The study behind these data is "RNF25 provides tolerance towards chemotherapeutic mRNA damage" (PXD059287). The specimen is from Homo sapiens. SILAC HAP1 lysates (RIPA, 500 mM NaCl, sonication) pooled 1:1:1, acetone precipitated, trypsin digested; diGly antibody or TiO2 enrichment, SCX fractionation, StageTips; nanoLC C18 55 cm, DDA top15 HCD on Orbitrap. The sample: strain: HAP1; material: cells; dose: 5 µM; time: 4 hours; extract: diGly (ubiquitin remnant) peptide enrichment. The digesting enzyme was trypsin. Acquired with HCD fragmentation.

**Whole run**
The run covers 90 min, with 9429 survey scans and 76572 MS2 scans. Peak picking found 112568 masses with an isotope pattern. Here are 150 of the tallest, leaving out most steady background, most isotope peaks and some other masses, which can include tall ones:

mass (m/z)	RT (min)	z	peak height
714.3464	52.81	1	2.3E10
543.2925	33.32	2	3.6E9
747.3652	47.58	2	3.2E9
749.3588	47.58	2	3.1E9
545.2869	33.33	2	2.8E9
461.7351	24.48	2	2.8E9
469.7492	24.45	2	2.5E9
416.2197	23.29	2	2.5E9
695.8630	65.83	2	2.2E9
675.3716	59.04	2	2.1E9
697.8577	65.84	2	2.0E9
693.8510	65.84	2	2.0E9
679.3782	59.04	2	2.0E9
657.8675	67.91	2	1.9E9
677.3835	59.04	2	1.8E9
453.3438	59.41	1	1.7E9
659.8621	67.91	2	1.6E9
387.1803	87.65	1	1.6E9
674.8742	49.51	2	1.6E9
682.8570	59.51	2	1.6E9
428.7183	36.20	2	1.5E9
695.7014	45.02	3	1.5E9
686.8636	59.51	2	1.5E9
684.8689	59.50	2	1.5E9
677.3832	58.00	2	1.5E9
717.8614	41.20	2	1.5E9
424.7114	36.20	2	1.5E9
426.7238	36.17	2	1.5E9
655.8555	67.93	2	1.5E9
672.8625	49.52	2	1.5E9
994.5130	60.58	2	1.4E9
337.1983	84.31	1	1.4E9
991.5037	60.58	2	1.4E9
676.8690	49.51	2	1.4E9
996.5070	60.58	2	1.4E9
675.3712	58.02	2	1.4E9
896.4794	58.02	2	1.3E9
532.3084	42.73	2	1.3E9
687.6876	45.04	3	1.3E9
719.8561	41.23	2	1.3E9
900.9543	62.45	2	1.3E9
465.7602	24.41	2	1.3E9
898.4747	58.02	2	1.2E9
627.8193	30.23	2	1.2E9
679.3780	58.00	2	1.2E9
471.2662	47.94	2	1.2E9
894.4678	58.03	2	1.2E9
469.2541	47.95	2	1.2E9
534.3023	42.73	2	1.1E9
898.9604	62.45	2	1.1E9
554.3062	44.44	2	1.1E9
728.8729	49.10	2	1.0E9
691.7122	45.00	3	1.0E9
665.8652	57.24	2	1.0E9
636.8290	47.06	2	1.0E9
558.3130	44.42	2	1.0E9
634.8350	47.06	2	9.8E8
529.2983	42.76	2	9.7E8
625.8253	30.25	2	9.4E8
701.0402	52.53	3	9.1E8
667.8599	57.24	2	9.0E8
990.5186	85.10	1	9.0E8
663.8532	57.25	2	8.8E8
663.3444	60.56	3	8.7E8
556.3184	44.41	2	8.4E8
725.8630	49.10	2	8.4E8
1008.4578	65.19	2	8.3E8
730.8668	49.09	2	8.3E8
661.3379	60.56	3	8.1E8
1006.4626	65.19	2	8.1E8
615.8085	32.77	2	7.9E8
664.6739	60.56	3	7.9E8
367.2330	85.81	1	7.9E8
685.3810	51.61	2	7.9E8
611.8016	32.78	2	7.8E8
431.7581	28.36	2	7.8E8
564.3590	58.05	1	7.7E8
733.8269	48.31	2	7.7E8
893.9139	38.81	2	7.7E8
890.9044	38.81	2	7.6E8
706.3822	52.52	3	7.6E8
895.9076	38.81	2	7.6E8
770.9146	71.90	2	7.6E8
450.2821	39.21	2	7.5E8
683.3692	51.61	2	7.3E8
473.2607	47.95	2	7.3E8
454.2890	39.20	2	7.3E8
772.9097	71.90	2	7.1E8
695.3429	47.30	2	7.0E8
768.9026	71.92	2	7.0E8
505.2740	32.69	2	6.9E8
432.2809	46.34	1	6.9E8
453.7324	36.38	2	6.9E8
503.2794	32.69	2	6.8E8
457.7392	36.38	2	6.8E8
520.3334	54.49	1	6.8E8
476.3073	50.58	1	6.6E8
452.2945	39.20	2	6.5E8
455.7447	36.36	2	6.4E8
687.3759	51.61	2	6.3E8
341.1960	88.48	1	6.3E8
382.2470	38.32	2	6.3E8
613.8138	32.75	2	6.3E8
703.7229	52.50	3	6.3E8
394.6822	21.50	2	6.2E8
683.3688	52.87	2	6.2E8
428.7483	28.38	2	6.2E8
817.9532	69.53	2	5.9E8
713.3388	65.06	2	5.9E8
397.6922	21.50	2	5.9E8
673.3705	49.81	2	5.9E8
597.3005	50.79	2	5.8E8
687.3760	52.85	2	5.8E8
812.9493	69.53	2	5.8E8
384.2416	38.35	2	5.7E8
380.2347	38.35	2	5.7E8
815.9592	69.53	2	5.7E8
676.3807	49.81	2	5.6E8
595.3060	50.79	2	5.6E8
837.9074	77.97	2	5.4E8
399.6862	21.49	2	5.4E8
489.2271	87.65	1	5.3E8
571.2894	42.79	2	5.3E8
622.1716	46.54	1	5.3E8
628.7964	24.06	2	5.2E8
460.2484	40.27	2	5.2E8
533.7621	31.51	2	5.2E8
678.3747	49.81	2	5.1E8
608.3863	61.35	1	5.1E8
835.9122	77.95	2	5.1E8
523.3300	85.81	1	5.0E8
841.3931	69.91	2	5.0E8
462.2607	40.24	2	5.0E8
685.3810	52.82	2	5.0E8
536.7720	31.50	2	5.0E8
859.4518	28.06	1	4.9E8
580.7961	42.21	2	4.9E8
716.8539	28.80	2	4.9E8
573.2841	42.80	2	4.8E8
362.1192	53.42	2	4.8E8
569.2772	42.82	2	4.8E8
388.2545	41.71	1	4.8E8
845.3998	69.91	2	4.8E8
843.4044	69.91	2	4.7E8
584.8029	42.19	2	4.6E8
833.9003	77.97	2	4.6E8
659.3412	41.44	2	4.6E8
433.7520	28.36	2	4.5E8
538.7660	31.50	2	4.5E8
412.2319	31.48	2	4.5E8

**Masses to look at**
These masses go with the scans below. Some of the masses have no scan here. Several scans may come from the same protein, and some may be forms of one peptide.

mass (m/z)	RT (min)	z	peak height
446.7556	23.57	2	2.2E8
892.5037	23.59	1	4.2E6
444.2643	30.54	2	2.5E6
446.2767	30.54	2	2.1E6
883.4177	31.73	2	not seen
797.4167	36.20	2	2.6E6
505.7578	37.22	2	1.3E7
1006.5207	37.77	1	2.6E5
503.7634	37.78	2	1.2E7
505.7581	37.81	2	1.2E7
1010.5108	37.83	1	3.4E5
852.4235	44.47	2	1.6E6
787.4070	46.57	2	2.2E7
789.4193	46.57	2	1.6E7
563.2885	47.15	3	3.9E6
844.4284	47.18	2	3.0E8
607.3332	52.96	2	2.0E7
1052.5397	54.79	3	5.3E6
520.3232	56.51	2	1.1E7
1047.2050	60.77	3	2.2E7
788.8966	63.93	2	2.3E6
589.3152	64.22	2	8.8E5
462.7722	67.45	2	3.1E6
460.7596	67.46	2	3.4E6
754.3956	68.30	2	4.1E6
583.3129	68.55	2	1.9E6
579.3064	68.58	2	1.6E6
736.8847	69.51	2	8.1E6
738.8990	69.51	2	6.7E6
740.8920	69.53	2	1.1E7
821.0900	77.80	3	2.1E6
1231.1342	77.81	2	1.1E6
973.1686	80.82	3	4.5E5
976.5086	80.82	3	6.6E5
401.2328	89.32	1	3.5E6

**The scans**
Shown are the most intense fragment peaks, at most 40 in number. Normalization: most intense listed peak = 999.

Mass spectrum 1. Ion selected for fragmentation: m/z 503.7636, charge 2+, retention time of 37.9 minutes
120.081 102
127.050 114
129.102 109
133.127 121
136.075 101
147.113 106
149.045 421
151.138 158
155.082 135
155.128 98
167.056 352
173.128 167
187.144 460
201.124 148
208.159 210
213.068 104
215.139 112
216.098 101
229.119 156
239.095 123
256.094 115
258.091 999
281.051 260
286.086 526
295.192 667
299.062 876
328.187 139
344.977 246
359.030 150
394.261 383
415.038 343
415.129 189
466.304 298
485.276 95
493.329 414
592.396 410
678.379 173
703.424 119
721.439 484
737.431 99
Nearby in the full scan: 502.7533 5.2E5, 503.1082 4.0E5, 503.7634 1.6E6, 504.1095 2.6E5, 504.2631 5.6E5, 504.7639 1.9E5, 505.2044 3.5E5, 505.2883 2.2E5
Possible sequences:
1. GC[+125.0477]EVVVSGK[+4.0251] (90%)
Protein: Small ribosomal subunit protein uS3 (RPS3, P23396)
Identified fragments:
258.091 → a2
295.192 → y3
286.086 → b2
721.439 → y7
493.329 → y5
592.396 → y6
394.261 → y4
208.159 → y2
415.129 → b3
151.138 → y1
229.119 → int EV
201.124 → int EV-CO
328.187 → int EVV
133.127 → y1-H2O
703.424 → y7-H2O

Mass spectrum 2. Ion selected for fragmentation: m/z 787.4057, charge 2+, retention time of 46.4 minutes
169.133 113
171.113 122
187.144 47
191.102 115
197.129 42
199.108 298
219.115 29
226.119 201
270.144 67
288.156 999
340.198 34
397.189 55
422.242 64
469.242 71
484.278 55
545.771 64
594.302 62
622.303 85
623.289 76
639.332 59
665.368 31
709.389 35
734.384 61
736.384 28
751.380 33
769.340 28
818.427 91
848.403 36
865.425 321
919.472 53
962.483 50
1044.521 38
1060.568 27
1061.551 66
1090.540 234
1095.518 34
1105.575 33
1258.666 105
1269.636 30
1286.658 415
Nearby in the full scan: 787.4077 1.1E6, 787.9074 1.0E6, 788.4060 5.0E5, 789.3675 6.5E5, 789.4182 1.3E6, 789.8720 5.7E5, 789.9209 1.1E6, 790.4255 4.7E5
Possible sequences:
1. GGKPEPPAMPQPVPTA (99%)
Protein: Small ribosomal subunit protein uS3 (RPS3, P23396)
Identified fragments:
288.156 → y3
1286.658 → b13
865.425 → b9
199.108 → int PT
1090.540 → b11
226.119 → b3-NH3
171.113 → int PT-CO
191.102 → y2
169.133 → int PV-CO
1258.666 → a13
622.303 → int PPAMPQ
623.289 → int PEPPAM
469.242 → b5
270.144 → y3-H2O
422.242 → int PQPV
545.771 → b11++
594.302 → b12++
734.384 → b8
397.189 → int PPAM
484.278 → y5
962.483 → b10
197.129 → int PV
848.403 → b9-NH3
709.389 → y7
340.198 → b4
1105.575 → y11
1269.636 → b13-NH3

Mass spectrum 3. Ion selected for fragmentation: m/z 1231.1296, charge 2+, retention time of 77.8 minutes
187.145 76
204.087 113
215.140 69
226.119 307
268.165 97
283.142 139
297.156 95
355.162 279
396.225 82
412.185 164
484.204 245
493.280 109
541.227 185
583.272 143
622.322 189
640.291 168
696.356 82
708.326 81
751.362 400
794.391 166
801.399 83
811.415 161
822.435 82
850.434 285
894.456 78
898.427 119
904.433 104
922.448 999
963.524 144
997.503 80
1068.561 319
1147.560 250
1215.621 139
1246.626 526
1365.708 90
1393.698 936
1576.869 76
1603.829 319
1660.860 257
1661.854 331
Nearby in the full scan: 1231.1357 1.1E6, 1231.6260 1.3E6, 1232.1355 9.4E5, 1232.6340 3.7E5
Possible sequences:
1. TLTLC[+125.0477]HQPGAVFPLGPQEEVLS (90%)
Protein: E3 ubiquitin-protein ligase TRIM65 (TRIM65, Q6PJ69)
Identified fragments:
922.448 → b7
1393.698 → b12
1246.626 → b11
1661.854 → b15 isotope
1068.561 → y10
1603.829 → b14
226.119 → int QP
355.162 → int PQE
1660.860 → b15
1147.560 → b10
484.204 → int PQEE
622.322 → int PLGPQE
794.391 → b6
412.185 → int GPQE
583.272 → int PQEEV
283.142 → int QPG
1215.621 → y11
493.280 → int PLGPQ
904.433 → b7-H2O
268.165 → int PLG
1365.708 → a12
801.399 → y7
696.356 → int PQEEVL
396.225 → int LGPQ
894.456 → y17-NH3++
187.145 → a2
215.140 → b2

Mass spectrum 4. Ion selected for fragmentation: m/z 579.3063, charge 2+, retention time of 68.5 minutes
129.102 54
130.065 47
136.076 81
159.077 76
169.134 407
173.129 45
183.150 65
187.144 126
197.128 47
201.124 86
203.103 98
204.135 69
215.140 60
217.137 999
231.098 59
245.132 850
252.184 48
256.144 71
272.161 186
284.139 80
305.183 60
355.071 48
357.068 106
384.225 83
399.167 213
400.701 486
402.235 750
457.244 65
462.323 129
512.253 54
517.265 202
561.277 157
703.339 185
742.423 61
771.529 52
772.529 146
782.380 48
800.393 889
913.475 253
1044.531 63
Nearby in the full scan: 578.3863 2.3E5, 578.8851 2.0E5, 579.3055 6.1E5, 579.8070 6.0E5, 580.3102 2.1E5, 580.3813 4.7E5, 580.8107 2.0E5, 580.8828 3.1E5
Possible sequences:
1. IMLPWDPTGK (99%)
Protein: Small ribosomal subunit protein uS3 (RPS3, P23396)
Identified fragments:
217.137 → a2
800.393 → y7
245.132 → b2
402.235 → y4
400.701 → y7++
913.475 → y8
399.167 → int PWD
517.265 → y5
703.339 → y6
384.225 → y4-H2O
284.139 → int PW
159.077 → int TG
256.144 → int PW-CO
204.135 → y2
457.244 → y8++
1044.531 → y9
305.183 → y3
512.253 → int LPWD
129.102 → y1-H2O
782.380 → y7-H2O

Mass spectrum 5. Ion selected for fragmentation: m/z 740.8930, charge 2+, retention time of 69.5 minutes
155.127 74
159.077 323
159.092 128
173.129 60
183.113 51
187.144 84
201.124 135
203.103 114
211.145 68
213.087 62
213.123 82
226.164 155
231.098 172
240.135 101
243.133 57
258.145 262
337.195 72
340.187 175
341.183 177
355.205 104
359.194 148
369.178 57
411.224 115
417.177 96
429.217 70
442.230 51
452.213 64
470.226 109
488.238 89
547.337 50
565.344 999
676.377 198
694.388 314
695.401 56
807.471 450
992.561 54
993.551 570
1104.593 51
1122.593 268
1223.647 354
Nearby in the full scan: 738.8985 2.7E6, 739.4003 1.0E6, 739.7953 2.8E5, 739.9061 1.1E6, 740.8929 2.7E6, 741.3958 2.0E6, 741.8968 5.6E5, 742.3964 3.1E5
Possible sequences:
1. TGVTEWLEPLEAK(+8.01) (99%)
Protein: Protein zwilch homolog (ZWILCH, Q9H900)
Identified fragments:
565.344 → y5
993.551 → y8
807.471 → y7
1223.647 → y10
159.077 → b2
694.388 → y6
1122.593 → y9
258.145 → b3
676.377 → y6-H2O
341.183 → b4-H2O
340.187 → int LEP
231.098 → int TE
226.164 → y2
359.194 → b4
201.124 → int VT
159.092 → imm W
411.224 → int PLEA
203.103 → int TE-CO
470.226 → b5-H2O
355.205 → y3
240.135 → b3-H2O
417.177 → int TEW
488.238 → b5
155.127 → y1
337.195 → y3-H2O
429.217 → int EWL
211.145 → int PL
213.087 → int TE-H2O
173.129 → int VT-CO
243.133 → int LE
183.113 → int VT-H2O
1104.593 → y9-H2O
547.337 → y5-H2O

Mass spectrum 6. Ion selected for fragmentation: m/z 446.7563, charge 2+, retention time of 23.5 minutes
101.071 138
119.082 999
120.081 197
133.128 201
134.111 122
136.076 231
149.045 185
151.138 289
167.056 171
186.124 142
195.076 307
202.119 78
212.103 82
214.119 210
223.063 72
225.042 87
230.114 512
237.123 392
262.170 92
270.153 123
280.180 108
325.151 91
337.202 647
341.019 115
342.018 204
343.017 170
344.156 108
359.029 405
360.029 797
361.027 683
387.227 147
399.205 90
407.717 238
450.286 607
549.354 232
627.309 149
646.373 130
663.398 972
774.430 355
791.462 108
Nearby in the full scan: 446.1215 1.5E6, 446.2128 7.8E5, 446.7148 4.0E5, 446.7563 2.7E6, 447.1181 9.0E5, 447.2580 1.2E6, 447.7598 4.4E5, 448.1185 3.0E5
Possible sequences:
1. TQNVLGEK(+4.03) (99%)
Protein: Small ribosomal subunit protein uS3 (RPS3, P23396)
Identified fragments:
663.398 → y6
337.202 → y3
450.286 → y4
230.114 → b2
774.430 → y7-NH3
151.138 → y1
549.354 → y5
214.119 → int NV
133.128 → y1-H2O
387.227 → y7-H2O++
186.124 → int NV-CO
101.071 → imm Q
646.373 → y6-NH3
134.111 → y1-NH3
344.156 → b3
791.462 → y7
280.180 → y2
262.170 → y2-H2O
212.103 → b2-H2O
202.119 → a2

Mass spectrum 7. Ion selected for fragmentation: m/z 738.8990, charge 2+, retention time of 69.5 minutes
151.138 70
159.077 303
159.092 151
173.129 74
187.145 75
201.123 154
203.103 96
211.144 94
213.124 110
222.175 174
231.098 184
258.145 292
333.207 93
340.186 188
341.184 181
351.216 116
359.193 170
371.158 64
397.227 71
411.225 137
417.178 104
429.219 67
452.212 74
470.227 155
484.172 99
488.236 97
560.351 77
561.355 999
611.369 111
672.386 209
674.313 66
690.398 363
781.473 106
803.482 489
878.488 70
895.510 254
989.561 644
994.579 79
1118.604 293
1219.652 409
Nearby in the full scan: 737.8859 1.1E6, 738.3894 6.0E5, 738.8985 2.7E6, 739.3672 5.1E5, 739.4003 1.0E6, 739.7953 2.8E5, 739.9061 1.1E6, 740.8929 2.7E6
Against scan 5, this peptide measures about 3.99 Da lighter. The peaks in common include scan 5's b2, b3, b4 and b5. Moved by the same mass: that scan's y1 to 151.138, y2 to 222.175, y3 to 351.216, y5 to 561.355, y6 to 690.398.
Possible sequences:
1. TGVTEWLEPLEAK(+4.03) (99%)
Protein: Protein zwilch homolog (ZWILCH, Q9H900)
Identified fragments:
561.355 → y5
989.561 → y8
803.482 → y7
1219.652 → y10
690.398 → y6
159.077 → b2
1118.604 → y9
258.145 → b3
672.386 → y6-H2O
340.186 → int LEP
231.098 → int TE
341.184 → b4-H2O
222.175 → y2
359.193 → b4
470.227 → b5-H2O
201.123 → int VT
159.092 → imm W
411.225 → int PLEA
351.216 → y3
417.178 → int TEW
488.236 → b5
203.103 → int TE-CO
211.144 → int PL
333.207 → y3-H2O
173.129 → int VT-CO
151.138 → y1
674.313 → b6

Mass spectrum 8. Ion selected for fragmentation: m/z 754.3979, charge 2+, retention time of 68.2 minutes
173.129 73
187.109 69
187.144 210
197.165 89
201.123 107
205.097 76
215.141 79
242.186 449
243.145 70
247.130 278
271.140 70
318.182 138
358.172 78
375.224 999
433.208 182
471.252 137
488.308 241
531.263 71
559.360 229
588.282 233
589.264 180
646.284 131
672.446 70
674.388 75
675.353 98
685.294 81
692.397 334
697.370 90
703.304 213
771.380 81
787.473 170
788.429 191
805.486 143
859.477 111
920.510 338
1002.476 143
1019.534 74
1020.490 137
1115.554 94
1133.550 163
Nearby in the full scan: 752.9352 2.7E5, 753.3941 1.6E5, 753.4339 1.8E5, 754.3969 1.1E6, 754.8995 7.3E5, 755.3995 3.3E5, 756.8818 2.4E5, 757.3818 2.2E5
Possible sequences:
1. (-17.03)-QYAK(+114.04)DIGFIKLD (99%)
Protein: Small ribosomal subunit protein uS14 (RPS29, P62273)
Identified fragments:
375.224 → y3
242.186 → int IK
920.510 → y8
692.397 → y6
247.130 → y2
488.308 → y4
588.282 → b4
703.304 → b5
433.208 → int DIGF
787.473 → y7-H2O
1133.550 → b9
1002.476 → b8-H2O
805.486 → y7
318.182 → int IGF
1020.490 → b8
1115.554 → b9-H2O
685.294 → b5-H2O
358.172 → int K(+114.04)D
205.097 → int GF
674.388 → y6-H2O

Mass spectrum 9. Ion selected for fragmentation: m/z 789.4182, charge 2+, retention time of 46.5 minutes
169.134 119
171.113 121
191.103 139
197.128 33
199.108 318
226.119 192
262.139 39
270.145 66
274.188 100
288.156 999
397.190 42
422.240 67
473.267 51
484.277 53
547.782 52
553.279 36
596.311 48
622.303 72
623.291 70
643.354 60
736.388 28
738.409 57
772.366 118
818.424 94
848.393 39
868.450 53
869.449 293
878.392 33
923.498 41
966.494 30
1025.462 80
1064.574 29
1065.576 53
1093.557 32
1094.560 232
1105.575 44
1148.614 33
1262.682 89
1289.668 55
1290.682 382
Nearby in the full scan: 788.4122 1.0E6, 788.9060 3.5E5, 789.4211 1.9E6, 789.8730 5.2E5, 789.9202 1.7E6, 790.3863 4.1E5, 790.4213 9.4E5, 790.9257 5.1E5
Relative to scan 2, this peptide measures about 4.02 Da heavier. Recurring here: scan 2's y2, y3, y5 and y11. Shifted by that mass: that scan's b5 to 473.267, b8 to 738.409, b9 to 869.449, b10 to 966.494, b11 to 1094.560.
Possible sequences:
1. GGK(+4.03)PEPPAMPQPVPTA (99%)
Protein: Small ribosomal subunit protein uS3 (RPS3, P23396)
Identified fragments:
288.156 → y3
1290.682 → b13
199.108 → int PT
869.449 → b9
1094.560 → b11
226.119 → int PQ
191.103 → y2
171.113 → int PT-CO
169.134 → int PV-CO
1262.682 → a13
622.303 → int PPAMPQ
422.240 → int PQPV
270.145 → y3-H2O
738.409 → b8
484.277 → y5
547.782 → b11++
473.267 → b5
596.311 → b12++
1105.575 → y11
397.190 → int PPAM
197.128 → int PV
966.494 → b10
736.388 → b15-NH3++

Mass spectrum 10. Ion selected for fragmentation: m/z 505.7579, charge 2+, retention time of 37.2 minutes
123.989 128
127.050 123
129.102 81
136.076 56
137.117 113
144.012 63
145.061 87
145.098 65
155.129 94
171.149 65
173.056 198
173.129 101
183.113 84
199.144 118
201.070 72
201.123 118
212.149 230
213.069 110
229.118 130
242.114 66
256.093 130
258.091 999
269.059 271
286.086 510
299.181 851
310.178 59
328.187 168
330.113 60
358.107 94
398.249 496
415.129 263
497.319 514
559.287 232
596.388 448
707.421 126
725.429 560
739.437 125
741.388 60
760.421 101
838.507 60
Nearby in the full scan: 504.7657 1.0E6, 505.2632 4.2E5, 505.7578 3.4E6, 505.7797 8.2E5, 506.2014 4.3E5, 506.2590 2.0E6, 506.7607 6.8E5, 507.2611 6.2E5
Compared with scan 1, the neutral mass is about 3.99 Da heavier. The peaks in common include that scan's b2 and b3. Shifted by that mass: that scan's y1 to 155.129, y2 to 212.149, y3 to 299.181, y4 to 398.249, y5 to 497.319.
Possible sequences:
1. GC[+125.0477]EVVVSGK[+8.0142] (90%)
Protein: Small ribosomal subunit protein uS3 (RPS3, P23396)
Identified fragments:
258.091 → a2
299.181 → y3
725.429 → y7
497.319 → y5
286.086 → b2
398.249 → y4
596.388 → y6
415.129 → b3
212.149 → y2
328.187 → int EVV
229.118 → int EV
707.421 → y7-H2O
127.050 → int SG-H2O
199.144 → int VV
201.123 → int EV-CO
137.117 → y1-H2O
155.129 → y1
358.107 → int C[+125.0477]E
145.061 → int SG
171.149 → int VV-CO
330.113 → int C[+125.0477]E-CO
310.178 → int EVV-H2O

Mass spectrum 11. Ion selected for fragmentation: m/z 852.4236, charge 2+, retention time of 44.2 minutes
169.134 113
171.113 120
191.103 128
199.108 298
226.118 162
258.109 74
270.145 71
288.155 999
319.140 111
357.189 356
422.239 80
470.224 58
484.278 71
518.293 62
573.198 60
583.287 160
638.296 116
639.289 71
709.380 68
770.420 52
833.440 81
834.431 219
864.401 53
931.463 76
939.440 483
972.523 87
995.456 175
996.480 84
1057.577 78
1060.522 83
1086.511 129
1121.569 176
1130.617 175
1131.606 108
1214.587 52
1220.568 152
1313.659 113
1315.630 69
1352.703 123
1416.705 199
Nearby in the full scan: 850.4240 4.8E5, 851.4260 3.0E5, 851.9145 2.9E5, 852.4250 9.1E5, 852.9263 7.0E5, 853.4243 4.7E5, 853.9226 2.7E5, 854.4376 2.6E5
Relative to scan 2, the neutral mass is about 130.04 Da heavier. Shared peaks include that scan's y2, y3, y5 and y7. Moved by the same mass: scan 2's b9 to 995.456, b11 to 1220.568, b13 to 1416.705.
Possible sequences:
1. GGK(+114.04)PEPPAM(+15.99)PQPVPTA (90%)
Protein: Small ribosomal subunit protein uS3 (RPS3, P23396)
Identified fragments:
288.155 → y3
357.189 → b3
199.108 → int PT
1416.705 → b13
1121.569 → y11
995.456 → b9
226.118 → int PQ
583.287 → b5
1220.568 → b11
191.103 → y2
1352.703 → b13-CH4SO
171.113 → int PT-CO
638.296 → int PPAM(+15.99)PQ
422.239 → int PQPV
931.463 → b9-CH4SO
270.145 → y3-H2O
484.278 → y5
709.380 → y7

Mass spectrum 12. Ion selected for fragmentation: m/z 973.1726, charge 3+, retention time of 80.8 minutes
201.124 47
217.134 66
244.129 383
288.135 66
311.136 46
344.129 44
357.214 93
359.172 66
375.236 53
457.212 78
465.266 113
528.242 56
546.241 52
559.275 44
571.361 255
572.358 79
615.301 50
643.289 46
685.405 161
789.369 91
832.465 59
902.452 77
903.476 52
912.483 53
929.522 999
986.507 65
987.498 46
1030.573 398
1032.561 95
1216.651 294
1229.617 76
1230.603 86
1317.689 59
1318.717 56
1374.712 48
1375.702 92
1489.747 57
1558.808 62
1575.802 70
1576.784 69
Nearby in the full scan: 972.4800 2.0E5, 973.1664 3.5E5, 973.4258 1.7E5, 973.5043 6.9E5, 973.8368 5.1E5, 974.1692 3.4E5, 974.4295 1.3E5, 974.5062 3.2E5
Possible sequences:
1. SGVISDTELQQALSNGTWTPFNPVTVR (90%)
Protein: Programmed cell death protein 6 (PDCD6, O75340)
Identified fragments:
929.522 → y8
1030.573 → y9
244.129 → b3
1216.651 → y10
571.361 → y5
685.405 → y6
465.266 → y8++
357.214 → b4
789.369 → b8
902.452 → b9
1229.617 → b12
1575.802 → y14
288.135 → int TW
359.172 → int PFN
832.465 → y7
1317.689 → y11
375.236 → y3
912.483 → y8-NH3
1374.712 → y12
201.124 → int IS
559.275 → b6

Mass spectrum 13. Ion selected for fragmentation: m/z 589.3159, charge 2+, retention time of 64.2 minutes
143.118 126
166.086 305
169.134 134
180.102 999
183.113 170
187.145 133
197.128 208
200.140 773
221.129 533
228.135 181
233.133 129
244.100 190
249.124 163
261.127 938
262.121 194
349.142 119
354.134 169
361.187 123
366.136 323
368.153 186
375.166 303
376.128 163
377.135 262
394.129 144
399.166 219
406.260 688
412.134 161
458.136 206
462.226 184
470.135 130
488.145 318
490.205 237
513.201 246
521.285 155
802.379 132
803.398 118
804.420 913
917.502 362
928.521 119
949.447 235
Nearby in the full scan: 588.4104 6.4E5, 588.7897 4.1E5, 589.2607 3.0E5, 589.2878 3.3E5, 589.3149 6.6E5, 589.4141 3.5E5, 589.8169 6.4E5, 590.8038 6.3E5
Possible sequences:
1. IM(+15.99)LPWDPTGK(+4.03) (75%)
Protein: Small ribosomal subunit protein uS3 (RPS3, P23396), if the peptide is right
Identified fragments:
261.127 → b2
804.420 → y7
406.260 → y4
917.502 → y8
399.166 → int PWD
197.128 → b2-CH4SO
521.285 → y5
233.133 → a2

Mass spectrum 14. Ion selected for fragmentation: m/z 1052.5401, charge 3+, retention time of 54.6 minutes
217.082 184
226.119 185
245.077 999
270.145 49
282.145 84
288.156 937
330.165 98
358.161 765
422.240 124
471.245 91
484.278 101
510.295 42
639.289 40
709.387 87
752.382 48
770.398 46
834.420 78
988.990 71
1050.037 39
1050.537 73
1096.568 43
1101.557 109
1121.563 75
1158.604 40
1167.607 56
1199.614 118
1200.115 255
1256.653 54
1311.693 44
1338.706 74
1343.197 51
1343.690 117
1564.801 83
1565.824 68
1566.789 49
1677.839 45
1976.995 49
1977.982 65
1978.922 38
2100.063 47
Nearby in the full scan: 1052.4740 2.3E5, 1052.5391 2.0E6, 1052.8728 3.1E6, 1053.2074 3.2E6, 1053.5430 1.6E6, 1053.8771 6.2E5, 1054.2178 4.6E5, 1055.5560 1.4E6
Against scan 11, the neutral mass is about 1451.77 Da heavier. Recurring here: that scan's y3, y5, y7 and y11.
Possible sequences:
1. DEILPTTPISEQKGGK(+114.04)PEPPAM(+15.99)PQPVPTA (60%)
2. DEILPTTPISEQK(+114.04)GGKPEPPAM(+15.99)PQPVPTA (25%)
Positional isomers that this scan does not fully resolve.
Protein: Small ribosomal subunit protein uS3 (RPS3, P23396)
Identified fragments (first sequence):
245.077 → b2
288.156 → y3
358.161 → b3
226.119 → int PQ
217.082 → a2
422.240 → int PQPV
1343.690 → y25++ isotope
484.278 → y5
330.165 → a3
471.245 → b4
709.387 → y7
1121.563 → y11
1343.197 → y25++
1566.789 → b15
270.145 → y3-H2O
752.382 → b7-H2O
770.398 → b7
510.295 → int PTTPI

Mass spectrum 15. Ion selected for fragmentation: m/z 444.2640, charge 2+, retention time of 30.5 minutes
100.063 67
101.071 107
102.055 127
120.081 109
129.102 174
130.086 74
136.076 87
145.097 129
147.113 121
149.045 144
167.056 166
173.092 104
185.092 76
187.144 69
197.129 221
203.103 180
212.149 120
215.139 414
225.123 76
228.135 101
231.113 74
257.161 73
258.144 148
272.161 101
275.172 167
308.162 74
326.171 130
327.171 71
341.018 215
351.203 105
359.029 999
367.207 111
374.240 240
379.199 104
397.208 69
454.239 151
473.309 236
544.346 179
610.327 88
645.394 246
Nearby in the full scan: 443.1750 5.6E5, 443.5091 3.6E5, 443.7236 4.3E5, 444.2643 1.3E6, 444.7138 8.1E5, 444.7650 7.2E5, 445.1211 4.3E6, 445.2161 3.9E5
Possible sequences:
1. ELTAVVQK (99%)
Protein: Small ribosomal subunit protein uS3 (RPS3, P23396)
Identified fragments:
215.139 → a2
645.394 → y6
374.240 → y3
473.309 → y4
544.346 → y5
129.102 → y1-H2O
275.172 → y2
258.144 → y2-NH3
326.171 → b3-H2O
102.055 → a1
147.113 → y1
101.071 → imm Q
272.161 → int TAV
225.123 → b2-H2O
130.086 → y1-NH3
257.161 → y2-H2O
397.208 → b4-H2O

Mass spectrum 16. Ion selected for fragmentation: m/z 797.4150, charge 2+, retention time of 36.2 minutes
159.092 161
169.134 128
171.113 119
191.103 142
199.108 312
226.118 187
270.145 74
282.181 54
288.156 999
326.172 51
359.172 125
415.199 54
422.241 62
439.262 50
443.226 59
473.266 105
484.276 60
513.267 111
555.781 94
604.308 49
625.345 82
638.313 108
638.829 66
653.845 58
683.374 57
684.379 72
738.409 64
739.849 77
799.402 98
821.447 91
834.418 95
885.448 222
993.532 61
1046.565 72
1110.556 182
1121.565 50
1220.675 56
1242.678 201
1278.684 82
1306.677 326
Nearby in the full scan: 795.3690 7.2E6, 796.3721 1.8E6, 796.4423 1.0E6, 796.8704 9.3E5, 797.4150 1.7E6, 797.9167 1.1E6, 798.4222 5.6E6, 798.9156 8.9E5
Relative to scan 9, the neutral mass is about 15.99 Da heavier. Recurring here: that scan's b5, b8, y2, y3 and y5. Shifted by that mass, divided by the ion's charge: that scan's b9 to 885.448, b11 to 1110.556, b11++ to 555.781, b12++ to 604.308, b13 to 1306.677.
Possible sequences:
1. GGK(+4.03)PEPPAM(+15.99)PQPVPTA (90%)
Protein: Small ribosomal subunit protein uS3 (RPS3, P23396)
Identified fragments:
288.156 → y3
1306.677 → b13
199.108 → int PT
885.448 → b9
1242.678 → b13-CH4SO
226.118 → int PQ
1110.556 → b11
191.103 → y2
171.113 → int PT-CO
473.266 → b5
555.781 → b11++
821.447 → b9-CH4SO
1278.684 → a13
270.145 → y3-H2O
738.409 → b8
422.241 → int PQPV
484.276 → y5
443.226 → b9++
653.845 → b13++
1121.565 → y11
604.308 → b12++

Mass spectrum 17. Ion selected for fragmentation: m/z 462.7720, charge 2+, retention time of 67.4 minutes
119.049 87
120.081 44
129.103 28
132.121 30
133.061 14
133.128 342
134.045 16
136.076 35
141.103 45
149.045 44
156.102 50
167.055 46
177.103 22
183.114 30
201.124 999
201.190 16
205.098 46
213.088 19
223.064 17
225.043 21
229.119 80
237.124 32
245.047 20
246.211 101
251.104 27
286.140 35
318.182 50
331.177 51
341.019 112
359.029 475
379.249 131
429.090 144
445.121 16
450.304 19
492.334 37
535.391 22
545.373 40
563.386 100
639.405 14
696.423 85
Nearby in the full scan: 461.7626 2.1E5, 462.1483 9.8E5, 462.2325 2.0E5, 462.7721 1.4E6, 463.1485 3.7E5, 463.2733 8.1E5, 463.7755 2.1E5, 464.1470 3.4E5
Possible sequences:
1. DIGFIK(+4.03)LD (75%)
Protein: Small ribosomal subunit protein uS14 (RPS29, P62273), if the peptide is right
Identified fragments:
201.124 → a2
379.249 → y3
246.211 → int IK(+4.03)
696.423 → y6
229.119 → b2
318.182 → int IGF
205.098 → int GF
120.081 → imm F
492.334 → y4
286.140 → b3
177.103 → int GF-CO
450.304 → int GFIK(+4.03)
134.045 → y1
639.405 → y5

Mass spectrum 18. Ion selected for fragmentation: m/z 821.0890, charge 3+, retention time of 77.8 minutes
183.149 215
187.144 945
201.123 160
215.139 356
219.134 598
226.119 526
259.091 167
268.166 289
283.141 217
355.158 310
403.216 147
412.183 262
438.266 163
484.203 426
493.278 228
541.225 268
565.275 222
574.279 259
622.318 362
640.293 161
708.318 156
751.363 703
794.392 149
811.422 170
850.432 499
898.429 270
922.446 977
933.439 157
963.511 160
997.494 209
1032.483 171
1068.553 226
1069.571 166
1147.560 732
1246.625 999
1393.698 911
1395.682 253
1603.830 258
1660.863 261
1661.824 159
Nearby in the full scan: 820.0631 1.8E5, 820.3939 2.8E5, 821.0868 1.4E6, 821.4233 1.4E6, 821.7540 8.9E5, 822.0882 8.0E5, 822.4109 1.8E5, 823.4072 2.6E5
Same neutral mass as scan 3, at another charge and at about the same time. Shared peaks include scan 3's b6, b7, b10, b11, b12, b14, b15 and y10.
Possible sequences:
1. TLTLC[+125.0477]HQPGAVFPLGPQEEVLS (90%)
Protein: E3 ubiquitin-protein ligase TRIM65 (TRIM65, Q6PJ69)
Identified fragments:
1246.625 → b11
922.446 → b7
187.144 → a2
1393.698 → b12
1147.560 → b10
219.134 → y2
226.119 → int QP
484.203 → int PQEE
622.318 → int PLGPQE
215.139 → b2
268.166 → int PLG
412.183 → int GPQE
1660.863 → b15
574.279 → b10++
1603.830 → b14
493.278 → int PLGPQ
1068.553 → y10
565.275 → b10-H2O++
283.141 → int QPG
259.091 → int EE
201.123 → y2-H2O
794.392 → b6

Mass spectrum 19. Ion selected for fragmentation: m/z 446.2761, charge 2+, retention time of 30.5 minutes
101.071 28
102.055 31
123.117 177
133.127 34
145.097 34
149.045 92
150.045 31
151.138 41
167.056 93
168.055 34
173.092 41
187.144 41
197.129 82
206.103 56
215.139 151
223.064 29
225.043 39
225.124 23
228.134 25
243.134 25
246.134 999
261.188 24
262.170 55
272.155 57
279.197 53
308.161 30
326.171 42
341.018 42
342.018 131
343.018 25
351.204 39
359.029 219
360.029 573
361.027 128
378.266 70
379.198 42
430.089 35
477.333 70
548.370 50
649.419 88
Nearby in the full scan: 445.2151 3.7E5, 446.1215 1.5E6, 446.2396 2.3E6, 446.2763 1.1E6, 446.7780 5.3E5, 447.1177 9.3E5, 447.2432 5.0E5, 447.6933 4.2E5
Relative to scan 15, the neutral mass is about 4.02 Da heavier. Shifted by that mass: scan 15's y1 to 151.138, y2 to 279.197, y3 to 378.266, y4 to 477.333, y5 to 548.370.
Possible sequences:
1. ELTAVVQK(+4.03) (99%)
Protein: Small ribosomal subunit protein uS3 (RPS3, P23396)
Identified fragments:
215.139 → a2
649.419 → y6
378.266 → y3
477.333 → y4
262.170 → y2-NH3
279.197 → y2
548.370 → y5
326.171 → b3-H2O
151.138 → y1
133.127 → y1-H2O
102.055 → a1
101.071 → imm Q
243.134 → b2
261.188 → y2-H2O
225.124 → b2-H2O

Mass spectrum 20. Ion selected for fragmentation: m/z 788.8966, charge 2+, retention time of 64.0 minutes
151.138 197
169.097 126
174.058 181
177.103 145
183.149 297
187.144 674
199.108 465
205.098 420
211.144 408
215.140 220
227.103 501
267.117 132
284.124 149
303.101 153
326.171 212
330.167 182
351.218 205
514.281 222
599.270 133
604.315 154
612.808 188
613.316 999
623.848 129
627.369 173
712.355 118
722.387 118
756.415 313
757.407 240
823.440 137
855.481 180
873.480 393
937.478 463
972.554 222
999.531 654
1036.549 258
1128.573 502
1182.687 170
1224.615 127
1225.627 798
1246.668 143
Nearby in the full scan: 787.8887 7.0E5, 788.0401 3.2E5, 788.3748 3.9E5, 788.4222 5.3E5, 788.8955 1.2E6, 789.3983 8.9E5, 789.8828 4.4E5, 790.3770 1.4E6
Possible sequences:
1. FGFPEGSVELYAEK(+4.03) (99%)
Protein: Small ribosomal subunit protein uS3 (RPS3, P23396)
Identified fragments:
613.316 → y11++
1225.627 → y11
999.531 → y9
1128.573 → y10
227.103 → int PE
199.108 → int PE-CO
205.098 → b2
756.415 → y6
514.281 → y4
351.218 → y3
151.138 → y1
855.481 → y7
627.369 → y5
604.315 → y11-H2O++
284.124 → int PEG
177.103 → a2
599.270 → int PEGSVE

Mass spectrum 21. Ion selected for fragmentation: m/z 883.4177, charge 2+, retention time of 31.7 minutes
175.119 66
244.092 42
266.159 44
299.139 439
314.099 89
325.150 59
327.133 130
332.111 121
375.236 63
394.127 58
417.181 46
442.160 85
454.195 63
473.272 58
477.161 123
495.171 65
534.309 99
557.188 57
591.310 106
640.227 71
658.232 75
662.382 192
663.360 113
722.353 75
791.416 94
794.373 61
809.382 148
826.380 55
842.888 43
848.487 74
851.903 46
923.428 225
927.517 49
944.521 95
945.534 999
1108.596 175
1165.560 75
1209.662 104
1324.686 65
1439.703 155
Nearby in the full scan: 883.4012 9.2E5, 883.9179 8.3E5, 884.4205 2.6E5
Possible sequences: none found

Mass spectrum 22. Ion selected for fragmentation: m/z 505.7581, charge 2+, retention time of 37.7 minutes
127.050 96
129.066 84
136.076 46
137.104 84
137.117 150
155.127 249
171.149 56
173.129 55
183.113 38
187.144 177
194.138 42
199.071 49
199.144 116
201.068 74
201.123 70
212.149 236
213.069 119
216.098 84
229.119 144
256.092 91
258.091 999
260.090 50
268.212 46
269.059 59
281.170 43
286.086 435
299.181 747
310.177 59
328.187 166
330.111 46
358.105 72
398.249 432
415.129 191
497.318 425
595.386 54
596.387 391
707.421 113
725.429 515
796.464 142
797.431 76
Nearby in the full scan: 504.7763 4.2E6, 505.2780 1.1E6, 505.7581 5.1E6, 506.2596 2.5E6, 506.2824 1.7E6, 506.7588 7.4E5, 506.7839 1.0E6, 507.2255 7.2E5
Same precursor as scan 10. Recurring here: scan 10's b3, y1, y2, y3, y4, y5, y6 and y7.
Possible sequences:
1. GC[+125.0477]EVVVSGK[+8.0142] (90%)
Protein: Small ribosomal subunit protein uS3 (RPS3, P23396)
Identified fragments:
258.091 → a2
299.181 → y3
725.429 → y7
286.086 → b2
398.249 → y4
497.318 → y5
596.387 → y6
155.127 → y1
212.149 → y2
415.129 → b3
328.187 → int EVV
137.117 → y1-H2O
229.119 → int EV
199.144 → int VV
707.421 → y7-H2O
358.105 → int C[+125.0477]E
201.123 → int EV-CO
310.177 → int EVV-H2O
171.149 → int VV-CO
330.111 → int C[+125.0477]E-CO
281.170 → y3-H2O
194.138 → y2-H2O

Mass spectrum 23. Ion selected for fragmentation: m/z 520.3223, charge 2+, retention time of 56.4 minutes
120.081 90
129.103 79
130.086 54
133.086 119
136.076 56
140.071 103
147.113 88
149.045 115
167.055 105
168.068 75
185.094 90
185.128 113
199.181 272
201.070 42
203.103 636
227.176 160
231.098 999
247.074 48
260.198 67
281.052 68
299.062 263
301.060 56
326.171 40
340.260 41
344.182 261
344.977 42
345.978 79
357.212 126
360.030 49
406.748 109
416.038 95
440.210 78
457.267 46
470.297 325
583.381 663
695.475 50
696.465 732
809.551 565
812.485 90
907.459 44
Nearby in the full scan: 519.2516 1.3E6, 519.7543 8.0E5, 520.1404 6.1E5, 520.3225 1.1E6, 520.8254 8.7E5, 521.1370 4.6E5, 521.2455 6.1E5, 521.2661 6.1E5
Possible sequences:
1. TEIIILATR(+10.01) (99%)
Protein: Small ribosomal subunit protein uS3 (RPS3, P23396)
Identified fragments:
231.098 → b2
696.465 → y6
583.381 → y5
203.103 → a2
809.551 → y7
470.297 → y4
199.181 → int II-CO
344.182 → b3
227.176 → int II
357.212 → y3
185.128 → y1
457.267 → b4
340.260 → int III
326.171 → b3-H2O

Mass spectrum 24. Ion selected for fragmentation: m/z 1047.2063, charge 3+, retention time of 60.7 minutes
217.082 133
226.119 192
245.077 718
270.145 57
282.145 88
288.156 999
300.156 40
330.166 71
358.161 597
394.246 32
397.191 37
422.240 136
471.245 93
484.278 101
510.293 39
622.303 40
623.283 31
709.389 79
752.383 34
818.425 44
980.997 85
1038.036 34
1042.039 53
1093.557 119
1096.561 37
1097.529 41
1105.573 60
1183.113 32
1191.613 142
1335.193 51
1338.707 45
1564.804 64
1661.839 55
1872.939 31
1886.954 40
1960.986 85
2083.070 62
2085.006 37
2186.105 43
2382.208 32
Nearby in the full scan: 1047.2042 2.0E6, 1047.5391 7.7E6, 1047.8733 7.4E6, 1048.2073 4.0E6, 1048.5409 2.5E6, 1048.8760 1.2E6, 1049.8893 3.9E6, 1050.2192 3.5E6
Possible sequences:
1. DEILPTTPISEQK(+114.04)GGKPEPPAMPQPVPTA (50%)
2. DEILPTTPISEQKGGK(+114.04)PEPPAMPQPVPTA (40%)
Positional isomers that this scan does not fully resolve.
Protein: Small ribosomal subunit protein uS3 (RPS3, P23396)
Identified fragments (first sequence):
288.156 → y3
245.077 → b2
358.161 → b3
226.119 → int PQ
422.240 → int PQPV
217.082 → a2
484.278 → y5
471.245 → b4
282.145 → int PTT-H2O
709.389 → y7
330.166 → a3
1105.573 → y11
270.145 → y3-H2O
1335.193 → y25++
300.156 → int PTT
622.303 → int PPAMPQ
510.293 → int PTTPI
397.191 → int PPAM
752.383 → b7-H2O
623.283 → int PEPPAM

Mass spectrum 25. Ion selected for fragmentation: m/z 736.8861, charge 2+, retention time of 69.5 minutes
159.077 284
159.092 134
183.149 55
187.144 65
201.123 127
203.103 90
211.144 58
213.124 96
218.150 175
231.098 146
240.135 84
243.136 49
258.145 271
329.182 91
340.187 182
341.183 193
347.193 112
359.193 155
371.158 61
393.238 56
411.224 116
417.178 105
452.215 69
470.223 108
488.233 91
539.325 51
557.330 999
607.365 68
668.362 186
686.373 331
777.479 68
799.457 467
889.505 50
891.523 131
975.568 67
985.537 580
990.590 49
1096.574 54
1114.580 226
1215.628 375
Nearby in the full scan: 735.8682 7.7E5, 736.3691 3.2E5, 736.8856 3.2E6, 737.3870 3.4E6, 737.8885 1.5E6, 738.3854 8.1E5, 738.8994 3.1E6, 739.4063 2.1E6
Relative to scan 7, the neutral mass is about 4.03 Da lighter. Shared peaks include that scan's b2, b3, b4 and b5. Moved by the same mass: that scan's y2 to 218.150, y3 to 347.193, y5 to 557.330, y6 to 686.373, y7 to 799.457.
Possible sequences:
1. TGVTEWLEPLEAK (99%)
Protein: Protein zwilch homolog (ZWILCH, Q9H900)
Identified fragments:
557.330 → y5
985.537 → y8
799.457 → y7
1215.628 → y10
686.373 → y6
159.077 → b2
258.145 → b3
1114.580 → y9
341.183 → b4-H2O
668.362 → y6-H2O
340.187 → int LEP
218.150 → y2
359.193 → b4
231.098 → int TE
159.092 → imm W
201.123 → y2-NH3
411.224 → int PLEA
347.193 → y3
470.223 → b5-H2O
417.178 → int TEW
329.182 → y3-H2O
488.233 → b5
203.103 → int TE-CO
240.135 → b3-H2O
211.144 → int PL
183.149 → int PL-CO
1096.574 → y9-H2O
539.325 → y5-H2O
243.136 → int LE

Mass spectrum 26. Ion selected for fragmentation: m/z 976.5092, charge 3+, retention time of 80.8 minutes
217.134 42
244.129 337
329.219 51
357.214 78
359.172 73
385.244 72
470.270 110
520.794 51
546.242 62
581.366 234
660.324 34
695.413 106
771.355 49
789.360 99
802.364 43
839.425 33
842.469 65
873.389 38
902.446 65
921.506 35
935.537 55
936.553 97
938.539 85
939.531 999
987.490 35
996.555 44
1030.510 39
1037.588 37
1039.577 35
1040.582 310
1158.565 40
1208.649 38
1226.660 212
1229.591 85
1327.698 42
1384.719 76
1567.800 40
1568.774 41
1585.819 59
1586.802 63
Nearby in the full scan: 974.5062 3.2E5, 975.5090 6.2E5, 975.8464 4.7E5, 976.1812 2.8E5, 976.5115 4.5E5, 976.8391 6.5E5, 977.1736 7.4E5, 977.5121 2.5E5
Relative to scan 12, the neutral mass is about 10.01 Da heavier. Recurring here: scan 12's b3, b4, b8, b9 and b12. Shifted by that mass: that scan's y3 to 385.244, y5 to 581.366, y6 to 695.413, y7 to 842.469, y8 to 939.531.
Possible sequences:
1. SGVISDTELQQALSNGTWTPFNPVTVR(+10.01) (90%)
Protein: Programmed cell death protein 6 (PDCD6, O75340)
Identified fragments:
939.531 → y8
244.129 → b3
1040.582 → y9
581.366 → y5
1226.660 → y10
470.270 → y8++
695.413 → y6
789.360 → b8
1229.591 → b12
357.214 → b4
1384.719 → y12
359.172 → int PFN
385.244 → y3
842.469 → y7
902.446 → b9
1585.819 → y14
329.219 → a4
520.794 → y9++
771.355 → b8-H2O
1327.698 → y11
1568.774 → y14-NH3
1158.565 → b11
1567.800 → y14-H2O
1030.510 → b10
1208.649 → y10-H2O
921.506 → y8-H2O
660.324 → b7

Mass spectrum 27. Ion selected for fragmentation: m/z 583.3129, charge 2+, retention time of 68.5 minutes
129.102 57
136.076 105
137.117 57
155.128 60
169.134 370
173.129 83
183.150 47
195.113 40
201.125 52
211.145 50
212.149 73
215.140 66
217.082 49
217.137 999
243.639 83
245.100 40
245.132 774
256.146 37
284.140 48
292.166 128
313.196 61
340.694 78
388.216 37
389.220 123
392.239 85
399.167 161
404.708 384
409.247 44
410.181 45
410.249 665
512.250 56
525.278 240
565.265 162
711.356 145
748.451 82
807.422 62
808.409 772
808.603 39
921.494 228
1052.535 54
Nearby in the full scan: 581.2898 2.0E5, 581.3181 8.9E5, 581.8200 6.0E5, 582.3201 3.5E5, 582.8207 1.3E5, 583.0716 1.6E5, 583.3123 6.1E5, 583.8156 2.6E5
Compared with scan 4, the neutral mass is about 8.01 Da heavier. The peaks in common include that scan's b2. Shifted by that mass: that scan's y2 to 212.149, y3 to 313.196, y4 to 410.249, y5 to 525.278, y6 to 711.356.
Possible sequences:
1. IMLPWDPTGK(+8.01) (99%)
Protein: Small ribosomal subunit protein uS3 (RPS3, P23396)
Identified fragments:
217.137 → a2
245.132 → b2
808.409 → y7
410.249 → y4
404.708 → y7++
525.278 → y5
921.494 → y8
399.167 → int PWD
711.356 → y6
392.239 → y4-H2O
212.149 → y2
313.196 → y3
155.128 → y1
137.117 → y1-H2O
512.250 → int LPWD
1052.535 → y9
211.145 → int LP
284.140 → int PW
183.150 → int LP-CO
256.146 → int PW-CO

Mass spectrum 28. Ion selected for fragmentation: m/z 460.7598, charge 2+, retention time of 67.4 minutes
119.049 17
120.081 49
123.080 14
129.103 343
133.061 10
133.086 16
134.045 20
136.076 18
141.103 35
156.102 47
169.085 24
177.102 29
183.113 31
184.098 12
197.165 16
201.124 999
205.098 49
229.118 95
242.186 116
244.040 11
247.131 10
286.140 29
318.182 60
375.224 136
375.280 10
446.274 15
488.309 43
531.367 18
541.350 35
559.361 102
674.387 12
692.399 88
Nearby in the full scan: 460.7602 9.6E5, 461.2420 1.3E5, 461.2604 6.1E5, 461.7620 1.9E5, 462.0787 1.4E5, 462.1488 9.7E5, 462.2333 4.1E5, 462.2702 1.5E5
Compared with scan 8, the neutral mass is about 587.28 Da lighter. Shared peaks include scan 8's y2, y3, y4 and y6.
Possible sequences:
1. DIGFIKLD (99%)
Protein: Small ribosomal subunit protein uS14 (RPS29, P62273)
Identified fragments:
201.124 → a2
375.224 → y3
242.186 → int IK
229.118 → b2
692.399 → y6
318.182 → int IGF
205.098 → int GF
120.081 → imm F
488.309 → y4
177.102 → int GF-CO
286.140 → b3
134.045 → y1
446.274 → int GFIK
674.387 → b6
247.131 → y2

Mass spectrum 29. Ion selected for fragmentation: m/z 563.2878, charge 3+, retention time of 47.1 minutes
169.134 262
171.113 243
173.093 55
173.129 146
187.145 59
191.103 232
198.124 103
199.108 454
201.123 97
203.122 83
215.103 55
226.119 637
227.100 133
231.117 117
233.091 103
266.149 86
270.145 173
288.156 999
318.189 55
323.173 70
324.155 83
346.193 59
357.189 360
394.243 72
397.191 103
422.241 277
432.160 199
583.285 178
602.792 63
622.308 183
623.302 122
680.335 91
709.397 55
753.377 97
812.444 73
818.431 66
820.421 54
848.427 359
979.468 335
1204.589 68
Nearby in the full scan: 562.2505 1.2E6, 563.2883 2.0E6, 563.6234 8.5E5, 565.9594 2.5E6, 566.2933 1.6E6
Against scan 11, the neutral mass is about 15.99 Da lighter. Shared peaks include scan 11's b3, b5, y2 and y3. Shifted by that mass: that scan's b9 to 979.468, b11 to 1204.589.
Possible sequences:
1. GGK(+114.04)PEPPAMPQPVPTA (99%)
Protein: Small ribosomal subunit protein uS3 (RPS3, P23396)
Identified fragments:
288.156 → y3
226.119 → int PQ
199.108 → int PT
357.189 → b3
848.427 → b8
979.468 → b9
422.241 → int PQPV
171.113 → int PT-CO
191.103 → y2
583.285 → b5
270.145 → y3-H2O
198.124 → int PQ-CO
397.191 → int PPAM
680.335 → b6
266.149 → int PPA
324.155 → int PEP
323.173 → int PQP
1204.589 → b11
602.792 → b11++
173.093 → y2-H2O

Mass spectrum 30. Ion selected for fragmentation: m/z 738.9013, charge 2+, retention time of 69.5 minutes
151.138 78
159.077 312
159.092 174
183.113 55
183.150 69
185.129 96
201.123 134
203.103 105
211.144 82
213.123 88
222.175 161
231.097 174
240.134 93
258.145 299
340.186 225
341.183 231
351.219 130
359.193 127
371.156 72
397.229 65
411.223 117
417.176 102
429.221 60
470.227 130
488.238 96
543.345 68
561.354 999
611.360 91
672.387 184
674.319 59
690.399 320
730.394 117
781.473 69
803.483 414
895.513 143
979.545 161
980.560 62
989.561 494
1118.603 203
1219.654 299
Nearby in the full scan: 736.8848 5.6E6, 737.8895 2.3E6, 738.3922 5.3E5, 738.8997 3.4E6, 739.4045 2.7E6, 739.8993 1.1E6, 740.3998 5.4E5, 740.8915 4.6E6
Same precursor as scan 7 and at about the same time. Recurring here: scan 7's y2, y3, y5, y6, y7, y8, y9 and y10.
Possible sequences:
1. TGVTEWLEPLEAK(+4.03) (99%)
Protein: Protein zwilch homolog (ZWILCH, Q9H900)
Identified fragments:
561.354 → y5
989.561 → y8
803.483 → y7
690.399 → y6
159.077 → b2
258.145 → b3
1219.654 → y10
341.183 → b4-H2O
340.186 → int LEP
1118.603 → y9
672.387 → y6-H2O
159.092 → imm W
231.097 → int TE
222.175 → y2
201.123 → int VT
351.219 → y3
470.227 → b5-H2O
359.193 → b4
411.223 → int PLEA
203.103 → int TE-CO
417.176 → int TEW
488.238 → b5
240.134 → b3-H2O
211.144 → int PL
151.138 → y1
183.150 → int PL-CO
543.345 → y5-H2O
674.319 → b6
183.113 → int VT-H2O

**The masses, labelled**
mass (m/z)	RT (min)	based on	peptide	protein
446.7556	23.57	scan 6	TQNVLGEK(+4.03)	RPS3
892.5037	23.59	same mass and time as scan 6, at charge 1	TQNVLGEK(+4.03)	RPS3
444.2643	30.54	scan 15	ELTAVVQK	RPS3
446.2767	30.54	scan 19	ELTAVVQK(+4.03)	RPS3
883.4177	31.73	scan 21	unlabelled	-
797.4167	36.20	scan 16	GGK(+4.03)PEPPAM(+15.99)PQPVPTA	RPS3
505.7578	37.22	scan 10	GC[+125.0477]EVVVSGK[+8.0142]	RPS3
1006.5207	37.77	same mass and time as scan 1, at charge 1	GC[+125.0477]EVVVSGK[+4.0251]	RPS3
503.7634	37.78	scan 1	GC[+125.0477]EVVVSGK[+4.0251]	RPS3
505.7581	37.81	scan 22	GC[+125.0477]EVVVSGK[+8.0142]	RPS3
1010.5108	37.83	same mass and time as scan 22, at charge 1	GC[+125.0477]EVVVSGK[+8.0142]	RPS3
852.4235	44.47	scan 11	GGK(+114.04)PEPPAM(+15.99)PQPVPTA	RPS3
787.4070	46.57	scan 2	GGKPEPPAMPQPVPTA	RPS3
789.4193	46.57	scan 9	GGK(+4.03)PEPPAMPQPVPTA	RPS3
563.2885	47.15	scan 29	GGK(+114.04)PEPPAMPQPVPTA	RPS3
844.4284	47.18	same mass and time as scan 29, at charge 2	GGK(+114.04)PEPPAMPQPVPTA	RPS3
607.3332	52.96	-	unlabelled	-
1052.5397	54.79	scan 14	DEILPTTPISEQKGGK(+114.04)PEPPAM(+15.99)PQPVPTA (site uncertain)	RPS3
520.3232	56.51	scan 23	TEIIILATR(+10.01)	RPS3
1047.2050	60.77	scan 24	DEILPTTPISEQK(+114.04)GGKPEPPAMPQPVPTA (site uncertain)	RPS3
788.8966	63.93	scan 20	FGFPEGSVELYAEK(+4.03)	RPS3
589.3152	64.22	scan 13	IM(+15.99)LPWDPTGK(+4.03) (uncertain)	RPS3, if the peptide is right
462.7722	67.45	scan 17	DIGFIK(+4.03)LD (uncertain)	RPS29, if the peptide is right
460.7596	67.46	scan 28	DIGFIKLD	RPS29
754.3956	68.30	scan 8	(-17.03)-QYAK(+114.04)DIGFIKLD	RPS29
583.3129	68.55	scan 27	IMLPWDPTGK(+8.01)	RPS3
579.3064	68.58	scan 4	IMLPWDPTGK	RPS3
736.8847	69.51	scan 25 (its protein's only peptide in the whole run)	TGVTEWLEPLEAK	ZWILCH (rests on one peptide)
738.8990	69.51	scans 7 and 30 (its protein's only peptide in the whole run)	TGVTEWLEPLEAK(+4.03)	ZWILCH (rests on one peptide)
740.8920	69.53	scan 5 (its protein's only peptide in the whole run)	TGVTEWLEPLEAK(+8.01)	ZWILCH (rests on one peptide)
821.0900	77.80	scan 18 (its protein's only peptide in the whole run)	TLTLC[+125.0477]HQPGAVFPLGPQEEVLS	TRIM65 (rests on one peptide)
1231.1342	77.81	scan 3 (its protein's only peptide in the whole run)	TLTLC[+125.0477]HQPGAVFPLGPQEEVLS	TRIM65 (rests on one peptide)
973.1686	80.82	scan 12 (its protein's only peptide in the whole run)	SGVISDTELQQALSNGTWTPFNPVTVR	PDCD6 (rests on one peptide)
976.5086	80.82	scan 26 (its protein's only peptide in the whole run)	SGVISDTELQQALSNGTWTPFNPVTVR(+10.01)	PDCD6 (rests on one peptide)
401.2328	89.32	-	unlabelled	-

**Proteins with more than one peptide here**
- Scans 1, 2, 4, 6, 9, 10, 11, 14, 15, 16, 19, 20, 22, 23, 24, 27 and 29: 8 peptides of Small ribosomal subunit protein uS3 (RPS3, P23396). These scans cover residues 46-62, 68-75, 77-90, 133-141, 188-197 and 215-243 of its 243 residues. Scan 13 may belong here too.
- Scans 8 and 28: 2 peptides of Small ribosomal subunit protein uS14 (RPS29, P62273). These scans cover residues 45-56 of its 56 residues. Scan 17 may belong here too.